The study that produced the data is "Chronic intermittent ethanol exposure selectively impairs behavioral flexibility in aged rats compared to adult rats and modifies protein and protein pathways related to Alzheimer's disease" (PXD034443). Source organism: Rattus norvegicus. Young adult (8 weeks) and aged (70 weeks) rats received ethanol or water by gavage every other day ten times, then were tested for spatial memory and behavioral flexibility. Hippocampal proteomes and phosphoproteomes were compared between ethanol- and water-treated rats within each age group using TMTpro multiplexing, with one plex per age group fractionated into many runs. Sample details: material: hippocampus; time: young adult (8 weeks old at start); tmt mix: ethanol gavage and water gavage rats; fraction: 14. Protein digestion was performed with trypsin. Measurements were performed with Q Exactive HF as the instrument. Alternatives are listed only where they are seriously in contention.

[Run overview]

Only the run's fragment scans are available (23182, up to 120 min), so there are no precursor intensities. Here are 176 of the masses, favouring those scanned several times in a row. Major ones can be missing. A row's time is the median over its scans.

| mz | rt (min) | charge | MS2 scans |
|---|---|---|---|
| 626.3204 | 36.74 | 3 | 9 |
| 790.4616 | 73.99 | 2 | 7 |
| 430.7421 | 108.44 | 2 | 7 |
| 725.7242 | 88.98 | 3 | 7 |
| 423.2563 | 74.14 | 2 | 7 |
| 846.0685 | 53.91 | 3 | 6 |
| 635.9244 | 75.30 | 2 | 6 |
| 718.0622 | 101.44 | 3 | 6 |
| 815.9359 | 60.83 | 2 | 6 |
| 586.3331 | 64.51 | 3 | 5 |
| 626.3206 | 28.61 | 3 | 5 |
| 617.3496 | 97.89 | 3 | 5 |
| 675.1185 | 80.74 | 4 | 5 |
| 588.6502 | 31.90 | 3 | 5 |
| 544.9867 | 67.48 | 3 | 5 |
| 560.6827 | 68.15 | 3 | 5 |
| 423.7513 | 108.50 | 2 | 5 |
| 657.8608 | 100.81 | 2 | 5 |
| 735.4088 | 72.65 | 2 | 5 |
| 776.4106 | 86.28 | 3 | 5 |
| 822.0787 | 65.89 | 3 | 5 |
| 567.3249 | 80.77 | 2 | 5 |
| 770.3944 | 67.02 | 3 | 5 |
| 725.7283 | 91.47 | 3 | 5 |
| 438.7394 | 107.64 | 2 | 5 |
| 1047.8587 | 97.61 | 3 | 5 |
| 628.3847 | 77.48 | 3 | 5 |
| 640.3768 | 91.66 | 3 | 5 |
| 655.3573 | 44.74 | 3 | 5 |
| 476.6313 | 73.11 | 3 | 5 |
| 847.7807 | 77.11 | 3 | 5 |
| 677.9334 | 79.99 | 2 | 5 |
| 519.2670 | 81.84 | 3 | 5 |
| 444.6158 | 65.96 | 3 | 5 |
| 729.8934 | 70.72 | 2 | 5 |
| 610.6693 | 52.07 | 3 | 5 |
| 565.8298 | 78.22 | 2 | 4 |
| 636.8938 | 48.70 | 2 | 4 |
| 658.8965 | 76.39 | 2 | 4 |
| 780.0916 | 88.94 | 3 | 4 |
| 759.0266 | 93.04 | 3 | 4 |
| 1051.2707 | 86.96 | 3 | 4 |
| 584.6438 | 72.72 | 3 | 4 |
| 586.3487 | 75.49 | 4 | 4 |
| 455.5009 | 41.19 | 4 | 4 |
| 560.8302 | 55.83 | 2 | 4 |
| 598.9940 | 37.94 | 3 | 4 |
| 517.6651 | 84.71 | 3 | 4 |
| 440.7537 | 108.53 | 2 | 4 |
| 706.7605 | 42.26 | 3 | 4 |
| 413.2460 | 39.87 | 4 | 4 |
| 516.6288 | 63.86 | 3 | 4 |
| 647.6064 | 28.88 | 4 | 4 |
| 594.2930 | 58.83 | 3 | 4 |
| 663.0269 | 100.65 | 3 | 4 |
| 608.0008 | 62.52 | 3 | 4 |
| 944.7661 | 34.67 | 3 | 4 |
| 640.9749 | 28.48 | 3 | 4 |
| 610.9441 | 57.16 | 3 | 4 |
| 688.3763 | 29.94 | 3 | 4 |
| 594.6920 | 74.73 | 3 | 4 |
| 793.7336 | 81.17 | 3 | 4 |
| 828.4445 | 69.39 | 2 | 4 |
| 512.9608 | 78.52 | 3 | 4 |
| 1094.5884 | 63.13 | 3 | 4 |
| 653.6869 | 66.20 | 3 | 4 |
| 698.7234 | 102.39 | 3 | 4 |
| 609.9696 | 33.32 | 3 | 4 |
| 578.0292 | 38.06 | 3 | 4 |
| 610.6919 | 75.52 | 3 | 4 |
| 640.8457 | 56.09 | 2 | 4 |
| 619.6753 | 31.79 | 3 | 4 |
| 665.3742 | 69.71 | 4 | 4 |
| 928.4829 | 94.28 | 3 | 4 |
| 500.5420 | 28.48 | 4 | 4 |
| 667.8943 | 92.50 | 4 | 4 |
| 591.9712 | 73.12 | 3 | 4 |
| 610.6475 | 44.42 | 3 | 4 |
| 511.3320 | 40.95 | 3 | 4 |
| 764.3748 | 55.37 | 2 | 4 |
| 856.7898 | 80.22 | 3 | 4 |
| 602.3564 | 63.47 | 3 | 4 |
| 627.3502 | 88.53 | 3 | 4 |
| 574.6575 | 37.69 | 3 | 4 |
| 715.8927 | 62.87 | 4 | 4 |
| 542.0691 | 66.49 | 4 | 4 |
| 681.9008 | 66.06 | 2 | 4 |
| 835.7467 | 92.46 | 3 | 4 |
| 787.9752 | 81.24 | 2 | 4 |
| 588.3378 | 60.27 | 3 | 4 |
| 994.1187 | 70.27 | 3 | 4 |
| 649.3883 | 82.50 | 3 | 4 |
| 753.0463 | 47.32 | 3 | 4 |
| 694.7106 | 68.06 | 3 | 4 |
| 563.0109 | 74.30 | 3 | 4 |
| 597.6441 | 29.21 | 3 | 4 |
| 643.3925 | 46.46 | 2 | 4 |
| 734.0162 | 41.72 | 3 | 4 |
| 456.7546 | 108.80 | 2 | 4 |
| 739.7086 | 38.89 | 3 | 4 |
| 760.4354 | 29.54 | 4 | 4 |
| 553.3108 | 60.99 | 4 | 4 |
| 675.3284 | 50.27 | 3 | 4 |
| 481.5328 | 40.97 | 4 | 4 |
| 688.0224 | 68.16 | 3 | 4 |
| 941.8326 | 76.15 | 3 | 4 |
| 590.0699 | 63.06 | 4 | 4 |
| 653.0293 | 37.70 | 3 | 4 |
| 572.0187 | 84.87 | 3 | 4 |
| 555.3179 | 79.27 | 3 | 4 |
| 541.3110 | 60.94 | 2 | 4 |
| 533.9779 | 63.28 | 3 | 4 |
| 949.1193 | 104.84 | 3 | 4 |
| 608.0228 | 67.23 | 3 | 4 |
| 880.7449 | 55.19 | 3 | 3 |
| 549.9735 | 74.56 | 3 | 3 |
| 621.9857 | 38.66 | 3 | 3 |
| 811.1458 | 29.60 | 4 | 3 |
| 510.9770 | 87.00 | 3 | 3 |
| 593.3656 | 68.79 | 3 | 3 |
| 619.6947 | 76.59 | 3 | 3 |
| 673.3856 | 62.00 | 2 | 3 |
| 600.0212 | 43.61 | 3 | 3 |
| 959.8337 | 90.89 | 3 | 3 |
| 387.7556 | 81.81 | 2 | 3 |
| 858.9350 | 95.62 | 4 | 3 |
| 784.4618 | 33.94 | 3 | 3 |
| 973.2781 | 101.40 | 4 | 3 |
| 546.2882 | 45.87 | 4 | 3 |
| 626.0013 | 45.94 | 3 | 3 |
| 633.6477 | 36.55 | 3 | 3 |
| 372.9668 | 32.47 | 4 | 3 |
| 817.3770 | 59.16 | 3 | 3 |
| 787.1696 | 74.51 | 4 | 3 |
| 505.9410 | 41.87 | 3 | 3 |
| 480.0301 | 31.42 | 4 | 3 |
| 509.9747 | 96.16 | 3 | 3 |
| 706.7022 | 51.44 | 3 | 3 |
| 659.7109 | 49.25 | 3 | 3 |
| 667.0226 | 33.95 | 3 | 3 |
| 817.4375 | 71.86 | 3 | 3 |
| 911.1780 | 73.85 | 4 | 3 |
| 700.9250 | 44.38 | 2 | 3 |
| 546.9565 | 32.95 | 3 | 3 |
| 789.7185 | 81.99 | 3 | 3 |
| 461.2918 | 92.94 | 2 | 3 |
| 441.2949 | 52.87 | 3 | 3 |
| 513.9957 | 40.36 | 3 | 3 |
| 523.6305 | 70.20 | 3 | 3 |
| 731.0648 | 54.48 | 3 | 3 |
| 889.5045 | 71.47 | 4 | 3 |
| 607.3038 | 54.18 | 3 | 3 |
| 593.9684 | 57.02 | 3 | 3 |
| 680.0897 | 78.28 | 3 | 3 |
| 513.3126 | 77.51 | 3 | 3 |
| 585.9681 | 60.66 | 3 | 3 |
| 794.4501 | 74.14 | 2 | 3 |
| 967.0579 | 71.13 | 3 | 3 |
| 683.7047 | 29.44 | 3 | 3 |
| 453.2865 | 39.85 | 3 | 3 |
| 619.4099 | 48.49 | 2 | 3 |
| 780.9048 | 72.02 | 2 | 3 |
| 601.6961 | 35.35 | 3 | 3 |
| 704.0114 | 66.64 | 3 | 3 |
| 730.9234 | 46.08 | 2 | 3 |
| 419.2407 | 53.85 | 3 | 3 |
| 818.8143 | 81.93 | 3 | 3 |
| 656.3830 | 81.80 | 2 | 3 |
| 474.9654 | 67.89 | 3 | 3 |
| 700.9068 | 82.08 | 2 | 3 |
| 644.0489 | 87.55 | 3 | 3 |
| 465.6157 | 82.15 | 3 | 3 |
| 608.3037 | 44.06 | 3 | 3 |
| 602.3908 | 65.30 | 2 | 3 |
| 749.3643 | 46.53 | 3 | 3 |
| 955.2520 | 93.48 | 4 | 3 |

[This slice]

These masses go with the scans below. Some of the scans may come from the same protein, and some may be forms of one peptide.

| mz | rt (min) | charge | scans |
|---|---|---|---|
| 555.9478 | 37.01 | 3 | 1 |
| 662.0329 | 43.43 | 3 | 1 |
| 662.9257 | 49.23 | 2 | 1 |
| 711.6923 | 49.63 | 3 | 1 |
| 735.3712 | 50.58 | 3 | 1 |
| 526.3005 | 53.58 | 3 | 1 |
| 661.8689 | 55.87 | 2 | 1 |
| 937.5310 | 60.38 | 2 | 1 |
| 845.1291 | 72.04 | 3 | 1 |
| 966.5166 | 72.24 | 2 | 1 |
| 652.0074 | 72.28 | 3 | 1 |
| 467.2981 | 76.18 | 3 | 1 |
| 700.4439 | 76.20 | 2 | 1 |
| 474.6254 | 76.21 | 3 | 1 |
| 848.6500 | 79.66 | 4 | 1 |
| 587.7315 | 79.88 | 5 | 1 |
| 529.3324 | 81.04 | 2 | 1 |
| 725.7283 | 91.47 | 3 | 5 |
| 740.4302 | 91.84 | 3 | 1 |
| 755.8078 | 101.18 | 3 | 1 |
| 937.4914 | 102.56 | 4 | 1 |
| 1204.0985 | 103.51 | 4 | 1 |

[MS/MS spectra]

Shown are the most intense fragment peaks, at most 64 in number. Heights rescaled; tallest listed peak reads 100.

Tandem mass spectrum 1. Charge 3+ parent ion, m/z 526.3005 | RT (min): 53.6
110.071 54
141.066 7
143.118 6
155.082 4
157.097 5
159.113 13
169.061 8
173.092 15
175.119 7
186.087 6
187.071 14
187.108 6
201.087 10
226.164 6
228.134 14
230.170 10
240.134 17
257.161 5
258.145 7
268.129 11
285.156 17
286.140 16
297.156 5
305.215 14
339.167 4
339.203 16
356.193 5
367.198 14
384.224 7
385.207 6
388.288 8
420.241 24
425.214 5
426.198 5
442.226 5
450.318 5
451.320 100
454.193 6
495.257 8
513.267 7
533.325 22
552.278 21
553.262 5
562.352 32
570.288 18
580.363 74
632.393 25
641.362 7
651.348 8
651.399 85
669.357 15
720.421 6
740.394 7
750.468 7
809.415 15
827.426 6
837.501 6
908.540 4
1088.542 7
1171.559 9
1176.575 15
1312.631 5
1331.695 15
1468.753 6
Peptide call: EGVVQGVASVAEK[TMTpro]
Probability correct: 99%
Marked peaks:
internal GV 157.097
internal SV-28 159.113
b2-18 169.061
internal AE-28 173.092
internal QG 186.087
b2 187.071
internal SV 187.108
internal AE 201.087
y1(2+) 226.164
internal VQ 228.134
a3 258.145
b3-18 268.129
internal VQG 285.156
b3 286.140
tag ion 305.215
internal QGVA 356.193
b4-18 367.198
internal GVVQ 384.224
b4 385.207
y1 451.320
b5-18 495.257
b5 513.267
b6-18 552.278
b6-17 553.262
y2-18 562.352
b6 570.288
y2 580.363
a7 641.362
b7-18 651.348
y3 651.399
b7 669.357
b8 740.394
y4 750.468
b9-18 809.415
b9 827.426
y5 837.501
y6 908.540

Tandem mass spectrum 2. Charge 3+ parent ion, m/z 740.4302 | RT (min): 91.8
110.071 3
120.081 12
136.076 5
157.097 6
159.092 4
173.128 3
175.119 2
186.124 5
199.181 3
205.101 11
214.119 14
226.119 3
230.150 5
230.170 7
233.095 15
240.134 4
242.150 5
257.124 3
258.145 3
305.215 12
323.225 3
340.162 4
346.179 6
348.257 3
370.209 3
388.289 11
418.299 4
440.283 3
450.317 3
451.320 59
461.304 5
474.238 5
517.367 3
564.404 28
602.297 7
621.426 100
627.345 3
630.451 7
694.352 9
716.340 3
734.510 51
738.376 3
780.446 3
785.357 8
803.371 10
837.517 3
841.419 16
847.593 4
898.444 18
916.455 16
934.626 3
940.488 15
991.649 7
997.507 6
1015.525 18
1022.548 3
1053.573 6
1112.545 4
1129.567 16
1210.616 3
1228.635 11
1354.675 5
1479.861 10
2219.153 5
Peptide call: TMIQQGGSIVNVGSIIGLK[TMTpro]
Probability correct: 99%
Marked peaks:
internal VG 157.097
internal VN-28 186.124
a2 205.101
internal VN 214.119
b2 233.095
internal GSI-18 240.134
internal IQ 242.150
internal QQ 257.124
internal GSI 258.145
tag ion 305.215
b3 346.179
internal IQQ 370.209
y1 451.320
b4 474.238
y2 564.404
b5 602.297
y3 621.426
b7 716.340
y4 734.510
b8-18 785.357
b8 803.371
y5 847.593
b9-18 898.444
b9 916.455
y6 934.626
y7 991.649
b10-18 997.507
b10 1015.525
b11-17 1112.545
b11 1129.567
b12-18 1210.616
b12 1228.635
b14-18 1354.675

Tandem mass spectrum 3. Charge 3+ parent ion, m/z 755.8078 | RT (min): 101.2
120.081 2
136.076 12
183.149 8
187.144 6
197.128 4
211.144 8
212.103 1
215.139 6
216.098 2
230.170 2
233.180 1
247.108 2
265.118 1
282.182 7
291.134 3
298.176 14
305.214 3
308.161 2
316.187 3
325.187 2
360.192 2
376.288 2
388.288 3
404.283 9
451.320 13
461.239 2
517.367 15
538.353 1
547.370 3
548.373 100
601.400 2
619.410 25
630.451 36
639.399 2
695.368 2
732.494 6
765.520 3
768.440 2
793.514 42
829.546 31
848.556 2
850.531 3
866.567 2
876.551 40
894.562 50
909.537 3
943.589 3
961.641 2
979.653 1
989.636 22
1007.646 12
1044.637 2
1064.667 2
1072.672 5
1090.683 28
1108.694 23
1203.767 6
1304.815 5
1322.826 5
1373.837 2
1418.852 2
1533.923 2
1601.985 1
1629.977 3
Peptide call: [TMTpro]-VILYTITLTNPLAPK[TMTpro]
Probability correct: 99%
Marked peaks:
immonium Y 136.076
internal PL-28 183.149
internal TI-28 187.144
internal TI-18 197.128
internal PL 211.144
internal NP 212.103
internal TI 215.139
internal TN 216.098
internal YT-18 247.108
internal YT 265.118
internal PLA 282.182
internal TIT-18 298.176
tag ion 305.214
internal TIT 316.187
internal NPL 325.187
a1 376.288
b1 404.283
y1 451.320
b2 517.367
y2 548.373
y3-18 601.400
y3 619.410
b3 630.451
y4 732.494
a4 765.520
b4 793.514
y5 829.546
a5 866.567
b5-18 876.551
b5 894.562
y6 943.589
a6 979.653
b6-18 989.636
b6 1007.646
y7 1044.637
b7-18 1090.683
b7 1108.694
b8-18 1203.767
b9-18 1304.815
b9 1322.826
b10-18 1418.852
b11 1533.923
b12-17 1629.977

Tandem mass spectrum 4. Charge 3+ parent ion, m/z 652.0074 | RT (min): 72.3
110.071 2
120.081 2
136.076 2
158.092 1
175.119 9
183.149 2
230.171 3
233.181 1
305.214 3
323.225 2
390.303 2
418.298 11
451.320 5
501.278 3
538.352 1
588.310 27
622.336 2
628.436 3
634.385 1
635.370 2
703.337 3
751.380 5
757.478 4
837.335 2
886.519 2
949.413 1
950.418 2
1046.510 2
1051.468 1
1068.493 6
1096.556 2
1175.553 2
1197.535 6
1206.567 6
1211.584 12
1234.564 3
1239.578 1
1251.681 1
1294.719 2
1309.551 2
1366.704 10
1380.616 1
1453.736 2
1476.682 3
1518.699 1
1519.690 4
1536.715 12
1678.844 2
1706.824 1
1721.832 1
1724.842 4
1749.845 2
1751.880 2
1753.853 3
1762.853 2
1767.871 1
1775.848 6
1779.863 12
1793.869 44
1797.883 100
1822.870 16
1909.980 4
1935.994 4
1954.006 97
Peptide call: [TMTpro]-LPIEETLEDSPQTR with a sodium ion in place of a proton (+21.982 Da) (unlocalised)
Probability correct: 90%
Marked peaks:
y1-17 158.092
y1 175.119
tag ion 305.214
a1 390.303
b1 418.298
y4 501.278
y5 588.310
b3 628.436
y6 703.337
b4 757.478
y9 1046.510
y10 1197.535
b8 1251.681
y11-17 1309.551
b9 1366.704
b10 1453.736
y13-18 1518.699
y13-17 1519.690
y13 1536.715
b12 1678.844
b13-17 1762.853
precursor 1954.006

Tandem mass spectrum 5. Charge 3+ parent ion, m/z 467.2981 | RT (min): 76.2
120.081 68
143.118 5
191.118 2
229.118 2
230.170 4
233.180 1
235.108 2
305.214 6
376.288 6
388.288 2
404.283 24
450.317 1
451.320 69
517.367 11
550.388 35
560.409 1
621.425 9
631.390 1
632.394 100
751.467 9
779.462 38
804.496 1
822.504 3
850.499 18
Peptide call: [TMTpro]-VIDFAVK[TMTpro]
Probability correct: 99%
Marked peaks:
immonium F 120.081
internal ID 229.118
tag ion 305.214
a1 376.288
b1 404.283
y1 451.320
b2 517.367
y2 550.388
y3 621.425
b3 632.394
y4-17 751.467
b4 779.462
a5 822.504
b5 850.499

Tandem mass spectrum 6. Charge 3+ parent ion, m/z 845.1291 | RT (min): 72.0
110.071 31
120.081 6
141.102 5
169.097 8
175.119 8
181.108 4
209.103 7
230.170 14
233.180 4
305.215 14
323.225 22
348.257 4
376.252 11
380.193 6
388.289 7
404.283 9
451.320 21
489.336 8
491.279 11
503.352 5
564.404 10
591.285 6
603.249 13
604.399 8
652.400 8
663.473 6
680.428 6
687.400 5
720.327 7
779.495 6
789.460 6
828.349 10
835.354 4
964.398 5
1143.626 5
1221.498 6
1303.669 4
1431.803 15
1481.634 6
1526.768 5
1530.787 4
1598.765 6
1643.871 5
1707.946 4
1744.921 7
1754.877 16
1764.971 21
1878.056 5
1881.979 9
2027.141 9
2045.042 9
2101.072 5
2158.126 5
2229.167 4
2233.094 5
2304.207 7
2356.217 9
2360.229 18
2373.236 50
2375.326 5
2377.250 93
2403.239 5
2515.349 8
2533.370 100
Peptide call: [TMTpro]-AIYHTLNLC[Carbamidomethyl]NIDVTQK[TMTpro] and a sodium ion in place of a proton (+21.982 Da), position not fixed by the fragments
Probability correct: 90%
Marked peaks:
immonium H 110.071
tag ion 305.215
a1 348.257
b1 376.252
y1 451.320
b2 489.336
b3 652.400
y3 680.428
y4 779.495
b4 789.460
y7 1143.626
y8 1303.669
y10 1530.787
y11 1643.871
y12 1744.921
b12 1754.877
y13 1881.979
y14 2045.042
y15 2158.126
precursor 2533.370

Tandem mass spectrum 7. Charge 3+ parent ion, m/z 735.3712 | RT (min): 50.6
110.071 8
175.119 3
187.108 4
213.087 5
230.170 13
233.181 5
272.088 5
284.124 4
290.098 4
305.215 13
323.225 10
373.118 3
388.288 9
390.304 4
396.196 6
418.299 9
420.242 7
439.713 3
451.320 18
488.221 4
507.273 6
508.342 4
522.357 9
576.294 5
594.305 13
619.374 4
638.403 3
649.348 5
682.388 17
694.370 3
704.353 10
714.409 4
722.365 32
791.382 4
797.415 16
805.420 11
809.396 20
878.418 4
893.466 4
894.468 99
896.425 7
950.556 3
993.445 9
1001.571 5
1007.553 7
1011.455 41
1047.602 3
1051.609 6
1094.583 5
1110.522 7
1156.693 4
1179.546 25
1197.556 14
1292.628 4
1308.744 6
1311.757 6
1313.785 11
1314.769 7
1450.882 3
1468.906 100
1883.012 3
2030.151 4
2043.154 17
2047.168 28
Peptide call: [TMTpro]-DSSQSSDVSLPDC[Carbamidomethyl]K[TMTpro]A
Probability correct: 99%
Marked peaks:
internal VS 187.108
internal PD 213.087
internal SSD-18 272.088
internal SSD 290.098
tag ion 305.215
internal PDC[Carbamidomethyl] 373.118
b1 420.242
b2 507.273
y2 522.357
b3-18 576.294
b3 594.305
y3 682.388
a4 694.370
b4-18 704.353
b4 722.365
b5-18 791.382
y4 797.415
internal PDC[Carbamidomethyl]K[TMTpro] 805.420
b5 809.396
b6-18 878.418
y5 894.468
b6 896.425
b7-18 993.445
y6 1007.553
b7 1011.455
y7 1094.583
b8 1110.522
b9-18 1179.546
b9 1197.556
b10-18 1292.628

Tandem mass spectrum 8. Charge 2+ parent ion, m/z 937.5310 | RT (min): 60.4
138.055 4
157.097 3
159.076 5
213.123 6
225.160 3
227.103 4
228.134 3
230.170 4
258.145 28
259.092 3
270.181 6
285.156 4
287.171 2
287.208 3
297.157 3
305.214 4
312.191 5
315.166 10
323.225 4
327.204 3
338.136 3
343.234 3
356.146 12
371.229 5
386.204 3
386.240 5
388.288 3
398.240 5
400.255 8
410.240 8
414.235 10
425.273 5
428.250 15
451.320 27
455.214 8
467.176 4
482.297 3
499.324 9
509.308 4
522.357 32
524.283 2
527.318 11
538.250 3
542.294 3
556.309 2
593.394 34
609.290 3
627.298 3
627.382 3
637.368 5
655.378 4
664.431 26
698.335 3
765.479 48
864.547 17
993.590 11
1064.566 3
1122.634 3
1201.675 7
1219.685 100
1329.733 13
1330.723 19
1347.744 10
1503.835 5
Peptide call: TGVIGVQPEEVTAAAK[TMTpro]
Probability correct: 99%
Marked peaks:
internal GV 157.097
b2 159.076
internal PE 227.103
internal VQ 228.134
b3 258.145
internal EE 259.092
internal GVI 270.181
internal GVQ 285.156
tag ion 305.214
internal TAAA 315.166
internal GVIG 327.204
internal PEE-18 338.136
a4 343.234
internal PEE 356.146
b4 371.229
internal IGVQ 398.240
a5 400.255
b5-18 410.240
b5 428.250
y1 451.320
internal PEEV 455.214
a6 499.324
b6-18 509.308
y2 522.357
b6 527.318
y3 593.394
internal PEEVTA 627.298
a7 627.382
b7-18 637.368
b7 655.378
y4 664.431
y5 765.479
y6 864.547
y7 993.590
y8 1122.634
y9-18 1201.675
y9 1219.685
y10-18 1329.733
y10-17 1330.723
y10 1347.744
y12 1503.835

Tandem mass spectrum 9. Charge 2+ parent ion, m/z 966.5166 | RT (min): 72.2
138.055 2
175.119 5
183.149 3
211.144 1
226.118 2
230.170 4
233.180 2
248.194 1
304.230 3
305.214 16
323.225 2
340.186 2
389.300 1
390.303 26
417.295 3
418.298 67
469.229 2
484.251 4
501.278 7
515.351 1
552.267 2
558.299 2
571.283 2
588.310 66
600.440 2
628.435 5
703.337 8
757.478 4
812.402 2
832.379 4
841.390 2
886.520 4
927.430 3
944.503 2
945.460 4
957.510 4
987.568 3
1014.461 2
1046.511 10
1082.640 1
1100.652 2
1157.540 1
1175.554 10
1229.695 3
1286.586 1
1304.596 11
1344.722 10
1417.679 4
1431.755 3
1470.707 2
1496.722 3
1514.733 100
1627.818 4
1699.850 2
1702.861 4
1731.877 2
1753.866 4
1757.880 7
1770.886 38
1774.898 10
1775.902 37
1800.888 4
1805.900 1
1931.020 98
Compared with scan 4, the neutral mass is about 21.98 Da lighter. Recurring here: scan 4's b1, b3, b4, y1, y4, y5, y6 and y9. Moved by the same mass: that scan's b8 to 1229.695, b9 to 1344.722, b10 to 1431.755, y10 to 1175.554, y13 to 1514.733.
Peptide call: [TMTpro]-LPIEETLEDSPQTR
Probability correct: 99%
Marked peaks:
y1 175.119
internal PI-28 183.149
internal PI 211.144
internal PQ 226.118
tag ion 305.214
internal PIE 340.186
a1 390.303
b1 418.298
internal PIEE 469.229
y4-17 484.251
y4 501.278
b2 515.351
y5-17 571.283
y5 588.310
a3 600.440
b3 628.435
y6 703.337
b4 757.478
y7 832.379
b5 886.520
y8 945.460
precursor-18(2+) 957.510
b6 987.568
y9 1046.511
b7-18 1082.640
b7 1100.652
y10-18 1157.540
y10 1175.554
b8 1229.695
y11-18 1286.586
y11 1304.596
b9 1344.722
y12 1417.679
b10 1431.755
y13-18 1496.722
y13 1514.733

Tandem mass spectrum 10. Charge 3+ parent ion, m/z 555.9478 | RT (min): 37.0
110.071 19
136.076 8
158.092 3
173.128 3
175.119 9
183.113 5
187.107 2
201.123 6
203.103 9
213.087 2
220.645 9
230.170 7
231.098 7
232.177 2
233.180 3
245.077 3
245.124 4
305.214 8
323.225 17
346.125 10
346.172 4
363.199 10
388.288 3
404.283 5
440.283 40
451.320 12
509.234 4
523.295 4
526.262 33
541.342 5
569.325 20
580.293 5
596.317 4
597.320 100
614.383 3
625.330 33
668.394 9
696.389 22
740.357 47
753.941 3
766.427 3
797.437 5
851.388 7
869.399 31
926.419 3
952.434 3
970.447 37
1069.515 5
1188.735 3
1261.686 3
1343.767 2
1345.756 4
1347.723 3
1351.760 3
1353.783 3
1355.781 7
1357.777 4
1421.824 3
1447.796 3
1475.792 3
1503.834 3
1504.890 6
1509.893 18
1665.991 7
Peptide call: [TMTpro]-YEVTEDVYTSR
Probability correct: 99%
Marked peaks:
immonium Y 136.076
y1-17 158.092
internal VT-28 173.128
y1 175.119
internal VT-18 183.113
internal VT 201.123
internal TE-28 203.103
internal TE-18 213.087
internal TE 231.098
internal ED 245.077
y2-17 245.124
tag ion 305.214
internal TED 346.125
y3-17 346.172
y3 363.199
a1 440.283
y4-17 509.234
y4 526.262
a2 569.325
b2 597.320
y5 625.330
a3 668.394
b3 696.389
y6 740.357
b4 797.437
y7-18 851.388
y7 869.399
y8-18 952.434
y8 970.447
y9 1069.515

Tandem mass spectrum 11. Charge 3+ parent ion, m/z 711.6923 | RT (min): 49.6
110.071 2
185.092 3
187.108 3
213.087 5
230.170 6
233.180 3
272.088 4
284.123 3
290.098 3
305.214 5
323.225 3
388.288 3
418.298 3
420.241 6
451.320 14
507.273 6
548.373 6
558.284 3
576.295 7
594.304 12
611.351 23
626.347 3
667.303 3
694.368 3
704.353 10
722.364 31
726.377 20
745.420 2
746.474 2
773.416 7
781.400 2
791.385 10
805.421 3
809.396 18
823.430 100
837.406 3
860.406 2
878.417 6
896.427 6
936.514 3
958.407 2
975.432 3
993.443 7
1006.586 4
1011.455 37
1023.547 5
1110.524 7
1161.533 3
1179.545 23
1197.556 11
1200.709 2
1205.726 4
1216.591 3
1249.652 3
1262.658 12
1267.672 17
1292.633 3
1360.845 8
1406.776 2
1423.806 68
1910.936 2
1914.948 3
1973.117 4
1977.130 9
Against scan 7, this peptide measures about 71.04 Da lighter. The peaks in common include scan 7's b2, b3, b4, b5, b6, b7, b8 and b9. Moved by the same mass: that scan's y2 to 451.320 (y1 here), y3 to 611.351 (y2 here), y4 to 726.377 (y3 here), y5 to 823.430 (y4 here), y6 to 936.514 (y5 here).
Peptide call: [TMTpro]-DSSQSSDVSLPDC[Carbamidomethyl]K[TMTpro]
Probability correct: 99%
Marked peaks:
internal PD-28 185.092
internal VS 187.108
internal PD 213.087
internal SSD-18 272.088
internal SSD 290.098
tag ion 305.214
b1 420.241
y1 451.320
b2 507.273
b3-18 576.295
b3 594.304
y2 611.351
a4 694.368
b4-18 704.353
b4 722.364
y3 726.377
a5 781.400
b5-18 791.385
y4-18 805.421
b5 809.396
y4 823.430
b6-18 878.417
b6 896.427
y5 936.514
b7-18 993.443
b7 1011.455
y6 1023.547
b8 1110.524
b9-18 1179.545
b9 1197.556
b10-18 1292.633

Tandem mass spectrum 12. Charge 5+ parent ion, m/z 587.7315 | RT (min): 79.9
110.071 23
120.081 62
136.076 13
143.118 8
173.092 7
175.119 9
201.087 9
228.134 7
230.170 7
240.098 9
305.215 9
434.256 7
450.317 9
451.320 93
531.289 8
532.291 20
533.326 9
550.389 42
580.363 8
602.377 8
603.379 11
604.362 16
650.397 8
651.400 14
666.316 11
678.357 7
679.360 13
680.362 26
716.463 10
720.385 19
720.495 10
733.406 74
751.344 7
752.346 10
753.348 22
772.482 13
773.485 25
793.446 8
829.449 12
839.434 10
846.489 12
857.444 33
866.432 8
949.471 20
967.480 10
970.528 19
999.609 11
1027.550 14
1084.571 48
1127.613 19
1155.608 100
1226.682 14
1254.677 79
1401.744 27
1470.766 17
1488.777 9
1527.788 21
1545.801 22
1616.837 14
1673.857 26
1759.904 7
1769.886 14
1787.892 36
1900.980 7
Peptide call: [TMTpro]-EQASHLGGAVFSGAGNIAAATGLVK[TMTpro]
Probability correct: 99%
Marked peaks:
immonium H 110.071
immonium F 120.081
internal AT 173.092
internal NI 228.134
tag ion 305.215
b1 434.256
y1 451.320
y2 550.389
b4 720.385
y4 720.495
a5 829.449
b5-18 839.434
b5 857.444
b6 970.528
b7 1027.550
b8 1084.571
a9 1127.613
b9 1155.608
a10 1226.682
b10 1254.677
b11 1401.744
b12-18 1470.766
b12 1488.777
b13-18 1527.788
b13 1545.801
b14 1616.837
b15 1673.857
a16 1759.904
b16-18 1769.886
b16 1787.892
b17 1900.980

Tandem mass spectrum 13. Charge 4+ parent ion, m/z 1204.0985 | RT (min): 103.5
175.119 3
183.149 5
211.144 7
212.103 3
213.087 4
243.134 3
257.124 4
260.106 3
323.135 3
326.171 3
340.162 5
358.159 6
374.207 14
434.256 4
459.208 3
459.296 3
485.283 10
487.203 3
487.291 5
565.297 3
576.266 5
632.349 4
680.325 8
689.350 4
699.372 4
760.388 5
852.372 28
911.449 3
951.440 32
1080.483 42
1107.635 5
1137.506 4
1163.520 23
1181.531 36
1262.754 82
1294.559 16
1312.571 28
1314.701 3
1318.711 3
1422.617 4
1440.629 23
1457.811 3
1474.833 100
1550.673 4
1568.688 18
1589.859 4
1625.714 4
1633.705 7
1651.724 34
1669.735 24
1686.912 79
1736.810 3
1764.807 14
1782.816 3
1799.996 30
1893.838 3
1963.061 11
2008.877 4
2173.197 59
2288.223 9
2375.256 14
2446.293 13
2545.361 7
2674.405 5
Peptide call: [TMTpro]-EMDGDVETMQQTIEDLEVASDPLYLPDPDPTK[TMTpro]FPVNR
Probability correct: 99%
Marked peaks:
y1 175.119
internal PL-28 183.149
internal PL 211.144
internal DP 213.087
internal IE 243.134
internal QQ 257.124
internal MQ 260.106
internal DPL 326.171
internal IED 358.159
internal PLY 374.207
b1 434.256
internal TIED 459.208
y4 485.283
internal EDLE 487.203
internal PLYL 487.291
b2 565.297
y5 632.349
b3 680.325
internal PLYLPD 699.372
b5 852.372
b6 951.440
b7 1080.483
b8-18 1163.520
b8 1181.531
y8 1262.754
b9-18 1294.559
b9 1312.571
b10-18 1422.617
b10 1440.629
y10-17 1457.811
y10 1474.833
b11-18 1550.673
b11 1568.688
y11 1589.859
b12-18 1651.724
b12 1669.735
y12 1686.912
b13-18 1764.807
b13 1782.816
y13 1799.996
b14-18 1893.838
y14 1963.061
b15-18 2008.877
y16 2173.197
y17 2288.223
y18 2375.256
y19 2446.293
y20 2545.361
y21 2674.405

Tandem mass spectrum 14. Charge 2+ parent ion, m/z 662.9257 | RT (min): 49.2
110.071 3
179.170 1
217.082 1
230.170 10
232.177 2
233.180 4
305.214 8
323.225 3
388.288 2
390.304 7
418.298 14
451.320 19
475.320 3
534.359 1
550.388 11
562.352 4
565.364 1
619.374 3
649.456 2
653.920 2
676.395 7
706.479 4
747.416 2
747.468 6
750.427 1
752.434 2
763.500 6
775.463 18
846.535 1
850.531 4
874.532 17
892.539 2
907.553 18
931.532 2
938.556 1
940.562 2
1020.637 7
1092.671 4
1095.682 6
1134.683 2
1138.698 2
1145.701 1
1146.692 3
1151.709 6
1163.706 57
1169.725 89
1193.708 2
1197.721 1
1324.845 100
Peptide call: [TMTpro]-LGSGGVVK[TMTpro]
Probability correct: 99%
Marked peaks:
tag ion 305.214
a1 390.304
b1 418.298
y1 451.320
b2 475.320
a3 534.359
y2 550.388
b3 562.352
b4 619.374
y3 649.456
precursor-18(2+) 653.920
b5 676.395
y4 706.479
a6 747.468
y5 763.500
b6 775.463
a7 846.535
y6 850.531
b7 874.532
y7 907.553
precursor 1324.845

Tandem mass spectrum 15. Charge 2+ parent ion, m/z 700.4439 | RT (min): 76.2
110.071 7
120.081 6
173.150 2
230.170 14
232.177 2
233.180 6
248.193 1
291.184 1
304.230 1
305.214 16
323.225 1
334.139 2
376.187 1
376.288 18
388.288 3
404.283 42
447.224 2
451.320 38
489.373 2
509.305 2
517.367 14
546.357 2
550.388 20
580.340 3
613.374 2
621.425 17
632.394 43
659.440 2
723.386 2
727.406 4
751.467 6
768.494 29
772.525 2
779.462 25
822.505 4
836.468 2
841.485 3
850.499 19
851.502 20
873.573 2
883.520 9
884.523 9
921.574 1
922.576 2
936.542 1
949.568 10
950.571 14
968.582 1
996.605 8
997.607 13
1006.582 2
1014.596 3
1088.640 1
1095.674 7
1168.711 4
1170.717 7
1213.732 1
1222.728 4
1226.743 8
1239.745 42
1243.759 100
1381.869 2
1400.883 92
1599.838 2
Same neutral mass as scan 5, in a different charge state and at about the same time. Recurring here: that scan's b1, b2, b3, b4, b5, y1, y2 and y3.
Peptide call: [TMTpro]-VIDFAVK[TMTpro]
Probability correct: 99%
Marked peaks:
immonium F 120.081
tag ion 305.214
internal DFA 334.139
internal IDF 376.187
a1 376.288
b1 404.283
internal IDFA 447.224
y1 451.320
a2 489.373
b2 517.367
y2 550.388
y3 621.425
b3 632.394
y4-17 751.467
y4 768.494
b4 779.462
a5 822.505
b5 850.499
y5 883.520
y5 M+1 884.523
a6 921.574
b6 949.568
y6 996.605

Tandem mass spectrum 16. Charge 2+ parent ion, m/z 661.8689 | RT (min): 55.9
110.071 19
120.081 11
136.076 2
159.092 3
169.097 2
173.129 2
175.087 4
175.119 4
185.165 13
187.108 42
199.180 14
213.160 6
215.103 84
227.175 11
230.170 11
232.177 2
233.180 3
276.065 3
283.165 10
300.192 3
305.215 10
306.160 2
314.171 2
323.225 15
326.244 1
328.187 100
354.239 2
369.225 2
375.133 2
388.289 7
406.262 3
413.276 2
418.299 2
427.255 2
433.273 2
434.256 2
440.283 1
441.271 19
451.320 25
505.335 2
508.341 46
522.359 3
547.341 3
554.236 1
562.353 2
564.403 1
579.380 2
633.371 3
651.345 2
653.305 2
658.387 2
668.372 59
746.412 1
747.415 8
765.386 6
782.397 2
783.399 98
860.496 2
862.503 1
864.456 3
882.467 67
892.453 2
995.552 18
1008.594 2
Peptide call: unidentified

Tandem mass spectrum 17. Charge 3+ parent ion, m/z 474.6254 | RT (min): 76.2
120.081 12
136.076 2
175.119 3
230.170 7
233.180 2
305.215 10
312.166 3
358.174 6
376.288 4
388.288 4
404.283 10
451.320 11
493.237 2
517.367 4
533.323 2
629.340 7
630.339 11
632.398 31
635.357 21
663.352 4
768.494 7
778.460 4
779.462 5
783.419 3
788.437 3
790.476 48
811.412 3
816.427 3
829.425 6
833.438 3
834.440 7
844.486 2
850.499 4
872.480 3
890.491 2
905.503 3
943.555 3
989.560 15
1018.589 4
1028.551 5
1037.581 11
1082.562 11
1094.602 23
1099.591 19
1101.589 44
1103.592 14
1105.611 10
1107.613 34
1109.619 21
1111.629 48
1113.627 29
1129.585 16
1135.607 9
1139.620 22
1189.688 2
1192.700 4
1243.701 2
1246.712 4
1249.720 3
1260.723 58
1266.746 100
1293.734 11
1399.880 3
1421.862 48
Peptide call: unassigned

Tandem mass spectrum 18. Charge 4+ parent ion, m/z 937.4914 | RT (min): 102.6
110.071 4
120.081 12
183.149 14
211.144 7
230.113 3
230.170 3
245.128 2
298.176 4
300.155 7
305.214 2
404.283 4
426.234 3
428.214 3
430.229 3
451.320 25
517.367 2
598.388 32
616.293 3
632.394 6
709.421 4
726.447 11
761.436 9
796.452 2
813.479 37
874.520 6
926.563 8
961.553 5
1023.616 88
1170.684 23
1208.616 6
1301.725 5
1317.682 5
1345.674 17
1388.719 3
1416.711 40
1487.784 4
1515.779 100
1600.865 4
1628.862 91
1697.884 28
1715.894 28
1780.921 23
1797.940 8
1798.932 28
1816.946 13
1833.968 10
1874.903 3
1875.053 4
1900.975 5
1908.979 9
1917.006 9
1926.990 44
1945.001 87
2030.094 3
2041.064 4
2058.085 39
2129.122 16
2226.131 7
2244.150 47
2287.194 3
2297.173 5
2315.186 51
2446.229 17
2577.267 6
Peptide call: [TMTpro]-VIDELSSC[Carbamidomethyl]HAVLSTQLADAMMFPISQFK[TMTpro]
Probability correct: 99%
Marked peaks:
immonium H 110.071
immonium F 120.081
internal PI-28 183.149
internal PI 211.144
internal TQ 230.113
internal FP 245.128
internal PIS 298.176
internal LAD 300.155
tag ion 305.214
b1 404.283
internal PISQ 426.234
internal QLAD 428.214
internal LSTQ 430.229
y1 451.320
b2 517.367
y2 598.388
b3 632.394
y3-17 709.421
y3 726.447
b4 761.436
y4-17 796.452
y4 813.479
b5 874.520
y5 926.563
b6 961.553
y6 1023.616
y7 1170.684
b8 1208.616
y8 1301.725
a9 1317.682
b9 1345.674
a10 1388.719
b10 1416.711
a11 1487.784
b11 1515.779
a12 1600.865
b12 1628.862
b13-18 1697.884
b13 1715.894
b14-18 1798.932
b14 1816.946
a15 1917.006
b15-18 1926.990
b15 1945.001
a16 2030.094
b16-17 2041.064
b16 2058.085
b17 2129.122
b18-18 2226.131
b18 2244.150
a19 2287.194
b19-18 2297.173
b19 2315.186
b20 2446.229
b21 2577.267

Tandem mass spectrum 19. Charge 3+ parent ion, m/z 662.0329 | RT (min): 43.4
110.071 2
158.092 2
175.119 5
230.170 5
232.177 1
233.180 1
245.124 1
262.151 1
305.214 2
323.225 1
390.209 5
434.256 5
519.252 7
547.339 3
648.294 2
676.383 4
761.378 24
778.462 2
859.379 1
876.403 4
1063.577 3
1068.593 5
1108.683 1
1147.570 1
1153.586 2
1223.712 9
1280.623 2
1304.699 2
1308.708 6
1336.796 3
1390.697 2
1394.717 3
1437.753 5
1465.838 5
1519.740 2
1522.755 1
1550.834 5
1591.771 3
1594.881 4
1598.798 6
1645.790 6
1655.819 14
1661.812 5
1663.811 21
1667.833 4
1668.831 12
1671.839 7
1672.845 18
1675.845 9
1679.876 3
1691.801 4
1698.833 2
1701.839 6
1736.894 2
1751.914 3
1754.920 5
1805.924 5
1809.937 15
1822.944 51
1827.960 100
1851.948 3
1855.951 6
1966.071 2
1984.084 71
Peptide call: [TMTpro]-EIEK[TMTpro]DLEEQSR
Probability correct: 99%
Marked peaks:
y1-17 158.092
y1 175.119
y2-17 245.124
y2 262.151
tag ion 305.214
y3 390.209
b1 434.256
y4 519.252
b2 547.339
y5 648.294
b3 676.383
y6 761.378
y7-17 859.379
y7 876.403
b4 1108.683
b5 1223.712
y8 1308.708
b6 1336.796
y9 1437.753
b7 1465.838
y10 1550.834
b8 1594.881
precursor 1984.084

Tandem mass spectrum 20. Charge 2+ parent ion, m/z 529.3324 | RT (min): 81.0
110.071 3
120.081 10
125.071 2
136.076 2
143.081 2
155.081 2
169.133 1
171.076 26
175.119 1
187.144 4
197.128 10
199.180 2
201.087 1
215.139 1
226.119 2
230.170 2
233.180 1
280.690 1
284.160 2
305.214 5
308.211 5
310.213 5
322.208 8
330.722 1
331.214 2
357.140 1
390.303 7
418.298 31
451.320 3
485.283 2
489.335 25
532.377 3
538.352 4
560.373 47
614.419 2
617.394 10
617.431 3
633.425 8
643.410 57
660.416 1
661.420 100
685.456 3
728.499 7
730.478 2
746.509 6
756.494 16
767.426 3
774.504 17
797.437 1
Peptide call: none found

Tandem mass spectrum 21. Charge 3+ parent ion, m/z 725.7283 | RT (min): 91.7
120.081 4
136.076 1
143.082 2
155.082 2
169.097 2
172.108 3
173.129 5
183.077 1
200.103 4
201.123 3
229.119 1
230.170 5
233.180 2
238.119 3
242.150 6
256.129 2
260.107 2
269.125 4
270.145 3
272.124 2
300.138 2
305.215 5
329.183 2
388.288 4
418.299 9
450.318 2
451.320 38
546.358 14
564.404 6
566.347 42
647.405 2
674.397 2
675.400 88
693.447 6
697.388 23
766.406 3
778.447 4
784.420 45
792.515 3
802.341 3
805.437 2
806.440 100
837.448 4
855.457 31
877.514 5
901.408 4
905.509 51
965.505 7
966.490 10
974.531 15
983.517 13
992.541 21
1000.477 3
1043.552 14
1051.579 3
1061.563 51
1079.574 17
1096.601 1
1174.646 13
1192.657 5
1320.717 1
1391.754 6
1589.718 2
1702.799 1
Peptide call: [TMTpro]-LQEMVSSIQASMDK[TMTpro]
Probability correct: 99%
Marked peaks:
internal QA-28 172.108
internal SI-28 173.129
internal QA 200.103
internal SI 201.123
internal IQ 242.150
tag ion 305.215
internal SIQ 329.183
b1 418.299
y1 451.320
b2 546.358
y2 566.347
a3 647.405
b3 675.400
y3 697.388
y4-18 766.406
a4 778.447
y4 784.420
b4 806.440
y5-18 837.448
y5 855.457
a5 877.514
b5 905.509
y6-18 965.505
y6-17 966.490
b6-18 974.531
y6 983.517
b6 992.541
a7 1051.579
b7-18 1061.563
b7 1079.574
y7 1096.601
b8-18 1174.646
b8 1192.657
b9 1320.717
b10 1391.754

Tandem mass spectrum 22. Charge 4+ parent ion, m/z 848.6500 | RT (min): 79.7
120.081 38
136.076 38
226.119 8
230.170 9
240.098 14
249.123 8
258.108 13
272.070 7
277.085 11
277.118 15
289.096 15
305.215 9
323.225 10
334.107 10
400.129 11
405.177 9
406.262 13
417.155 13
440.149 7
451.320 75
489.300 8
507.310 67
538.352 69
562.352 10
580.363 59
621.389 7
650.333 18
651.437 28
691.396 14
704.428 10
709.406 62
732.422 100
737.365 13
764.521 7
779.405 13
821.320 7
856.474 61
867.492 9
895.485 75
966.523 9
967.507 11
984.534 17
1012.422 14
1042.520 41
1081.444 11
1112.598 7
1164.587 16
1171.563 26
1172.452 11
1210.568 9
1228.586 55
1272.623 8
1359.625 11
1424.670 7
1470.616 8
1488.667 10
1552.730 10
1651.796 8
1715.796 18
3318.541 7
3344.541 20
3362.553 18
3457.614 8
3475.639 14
Peptide call: [TMTpro]-TTPQYM[Oxidation]EGMEQVFEQC[Carbamidomethyl]QQFEEK[TMTpro]
Probability correct: 99%
Marked peaks:
immonium F 120.081
immonium Y 136.076
internal PQ 226.119
internal EQ-18 240.098
internal FE-28 249.123
internal EQ 258.108
internal M[Oxidation]E 277.085
internal FE 277.118
internal QC[Carbamidomethyl] 289.096
tag ion 305.215
internal M[Oxidation]EG 334.107
internal FEQ 405.177
b1 406.262
internal QC[Carbamidomethyl]Q 417.155
internal YM[Oxidation]E 440.149
y1 451.320
b2-18 489.300
b2 507.310
y2-18 562.352
y2 580.363
y3-18 691.396
a4 704.428
y3 709.406
b4 732.422
y4 856.474
a5 867.492
b5 895.485
y5-18 966.523
y5-17 967.507
y5 984.534
b6 1042.520
y6 1112.598
b8-64 1164.587
b7 1171.563
b8-18 1210.568
b8 1228.586
y7 1272.623
b9 1359.625
b10-64 1424.670
b10 1488.667
b11-64 1552.730
b12-64 1651.796
b12 1715.796

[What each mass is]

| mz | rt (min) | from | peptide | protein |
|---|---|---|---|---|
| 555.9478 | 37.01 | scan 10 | [TMTpro]-YEVTEDVYTSR | Appl1 |
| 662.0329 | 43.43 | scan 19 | [TMTpro]-EIEK[TMTpro]DLEEQSR | Appl1 |
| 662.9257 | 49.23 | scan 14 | [TMTpro]-LGSGGVVK[TMTpro] | Vcpip1 |
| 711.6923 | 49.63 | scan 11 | [TMTpro]-DSSQSSDVSLPDC[Carbamidomethyl]K[TMTpro] | RT1 class Ia, locus A1 (A0A8I5ZMP3) |
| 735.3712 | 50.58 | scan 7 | [TMTpro]-DSSQSSDVSLPDC[Carbamidomethyl]K[TMTpro]A | RT1 class Ia, locus A1 (A0A8I5ZMP3) |
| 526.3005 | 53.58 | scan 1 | EGVVQGVASVAEK[TMTpro] | Sncb |
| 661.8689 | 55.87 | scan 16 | unassigned | - |
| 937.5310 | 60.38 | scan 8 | TGVIGVQPEEVTAAAK[TMTpro] | Vcpip1 |
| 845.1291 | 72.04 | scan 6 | [TMTpro]-AIYHTLNLC[Carbamidomethyl]NIDVTQK[TMTpro] + a sodium ion in place of a proton (+21.982 Da) (site open) | Atp6v0a1 |
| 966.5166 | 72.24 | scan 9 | [TMTpro]-LPIEETLEDSPQTR | Appl1 |
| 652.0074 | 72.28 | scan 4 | [TMTpro]-LPIEETLEDSPQTR + a sodium ion in place of a proton (+21.982 Da) (site open) | Appl1 |
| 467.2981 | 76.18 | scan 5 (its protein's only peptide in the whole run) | [TMTpro]-VIDFAVK[TMTpro] | Etfb (rests on one peptide) |
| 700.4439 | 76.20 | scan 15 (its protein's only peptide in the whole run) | [TMTpro]-VIDFAVK[TMTpro] | Etfb (rests on one peptide) |
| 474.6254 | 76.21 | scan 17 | unassigned | - |
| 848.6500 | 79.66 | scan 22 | [TMTpro]-TTPQYM[Oxidation]EGMEQVFEQC[Carbamidomethyl]QQFEEK[TMTpro] | Pacsin1 |
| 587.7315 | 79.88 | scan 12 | [TMTpro]-EQASHLGGAVFSGAGNIAAATGLVK[TMTpro] | Sncb |
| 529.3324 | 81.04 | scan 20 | unassigned | - |
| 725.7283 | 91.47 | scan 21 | [TMTpro]-LQEMVSSIQASMDK[TMTpro] | Vcpip1 |
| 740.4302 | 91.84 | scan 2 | TMIQQGGSIVNVGSIIGLK[TMTpro] | Cbr4 |
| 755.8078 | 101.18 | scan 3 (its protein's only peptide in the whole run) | [TMTpro]-VILYTITLTNPLAPK[TMTpro] | Gramd1b (rests on one peptide) |
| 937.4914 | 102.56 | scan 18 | [TMTpro]-VIDELSSC[Carbamidomethyl]HAVLSTQLADAMMFPISQFK[TMTpro] | Appl1 |
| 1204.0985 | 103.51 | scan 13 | [TMTpro]-EMDGDVETMQQTIEDLEVASDPLYLPDPDPTK[TMTpro]FPVNR | Appl1 |

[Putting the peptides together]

- Scans 1 and 12: 2 peptides of Beta-synuclein (Sncb, Q63754). These scans cover residues 46-58 and 61-85 of its 137 residues.
- Scans 4, 9, 10, 13, 18 and 19: 5 peptides of Adaptor protein, phosphotyrosine interacting with PH domain and leucine zipper 1 (Appl1, A0ABK0M7T7). These scans cover residues 7-20, 92-119, 161-171, 239-275 and 670-680 of its 720 residues.
- Scans 7 and 11: 2 peptides of RT1 class Ia, locus A1 (ENSRNOG00000069209, A0A8I5ZMP3). These scans cover residues 423-437 of its 437 residues.
- Scans 8, 14 and 21: 3 peptides of Deubiquitinating protein VCPIP1 (Vcpip1, Q8CF97). These scans cover residues 442-457, 1005-1012 and 1108-1121 of its 1221 residues.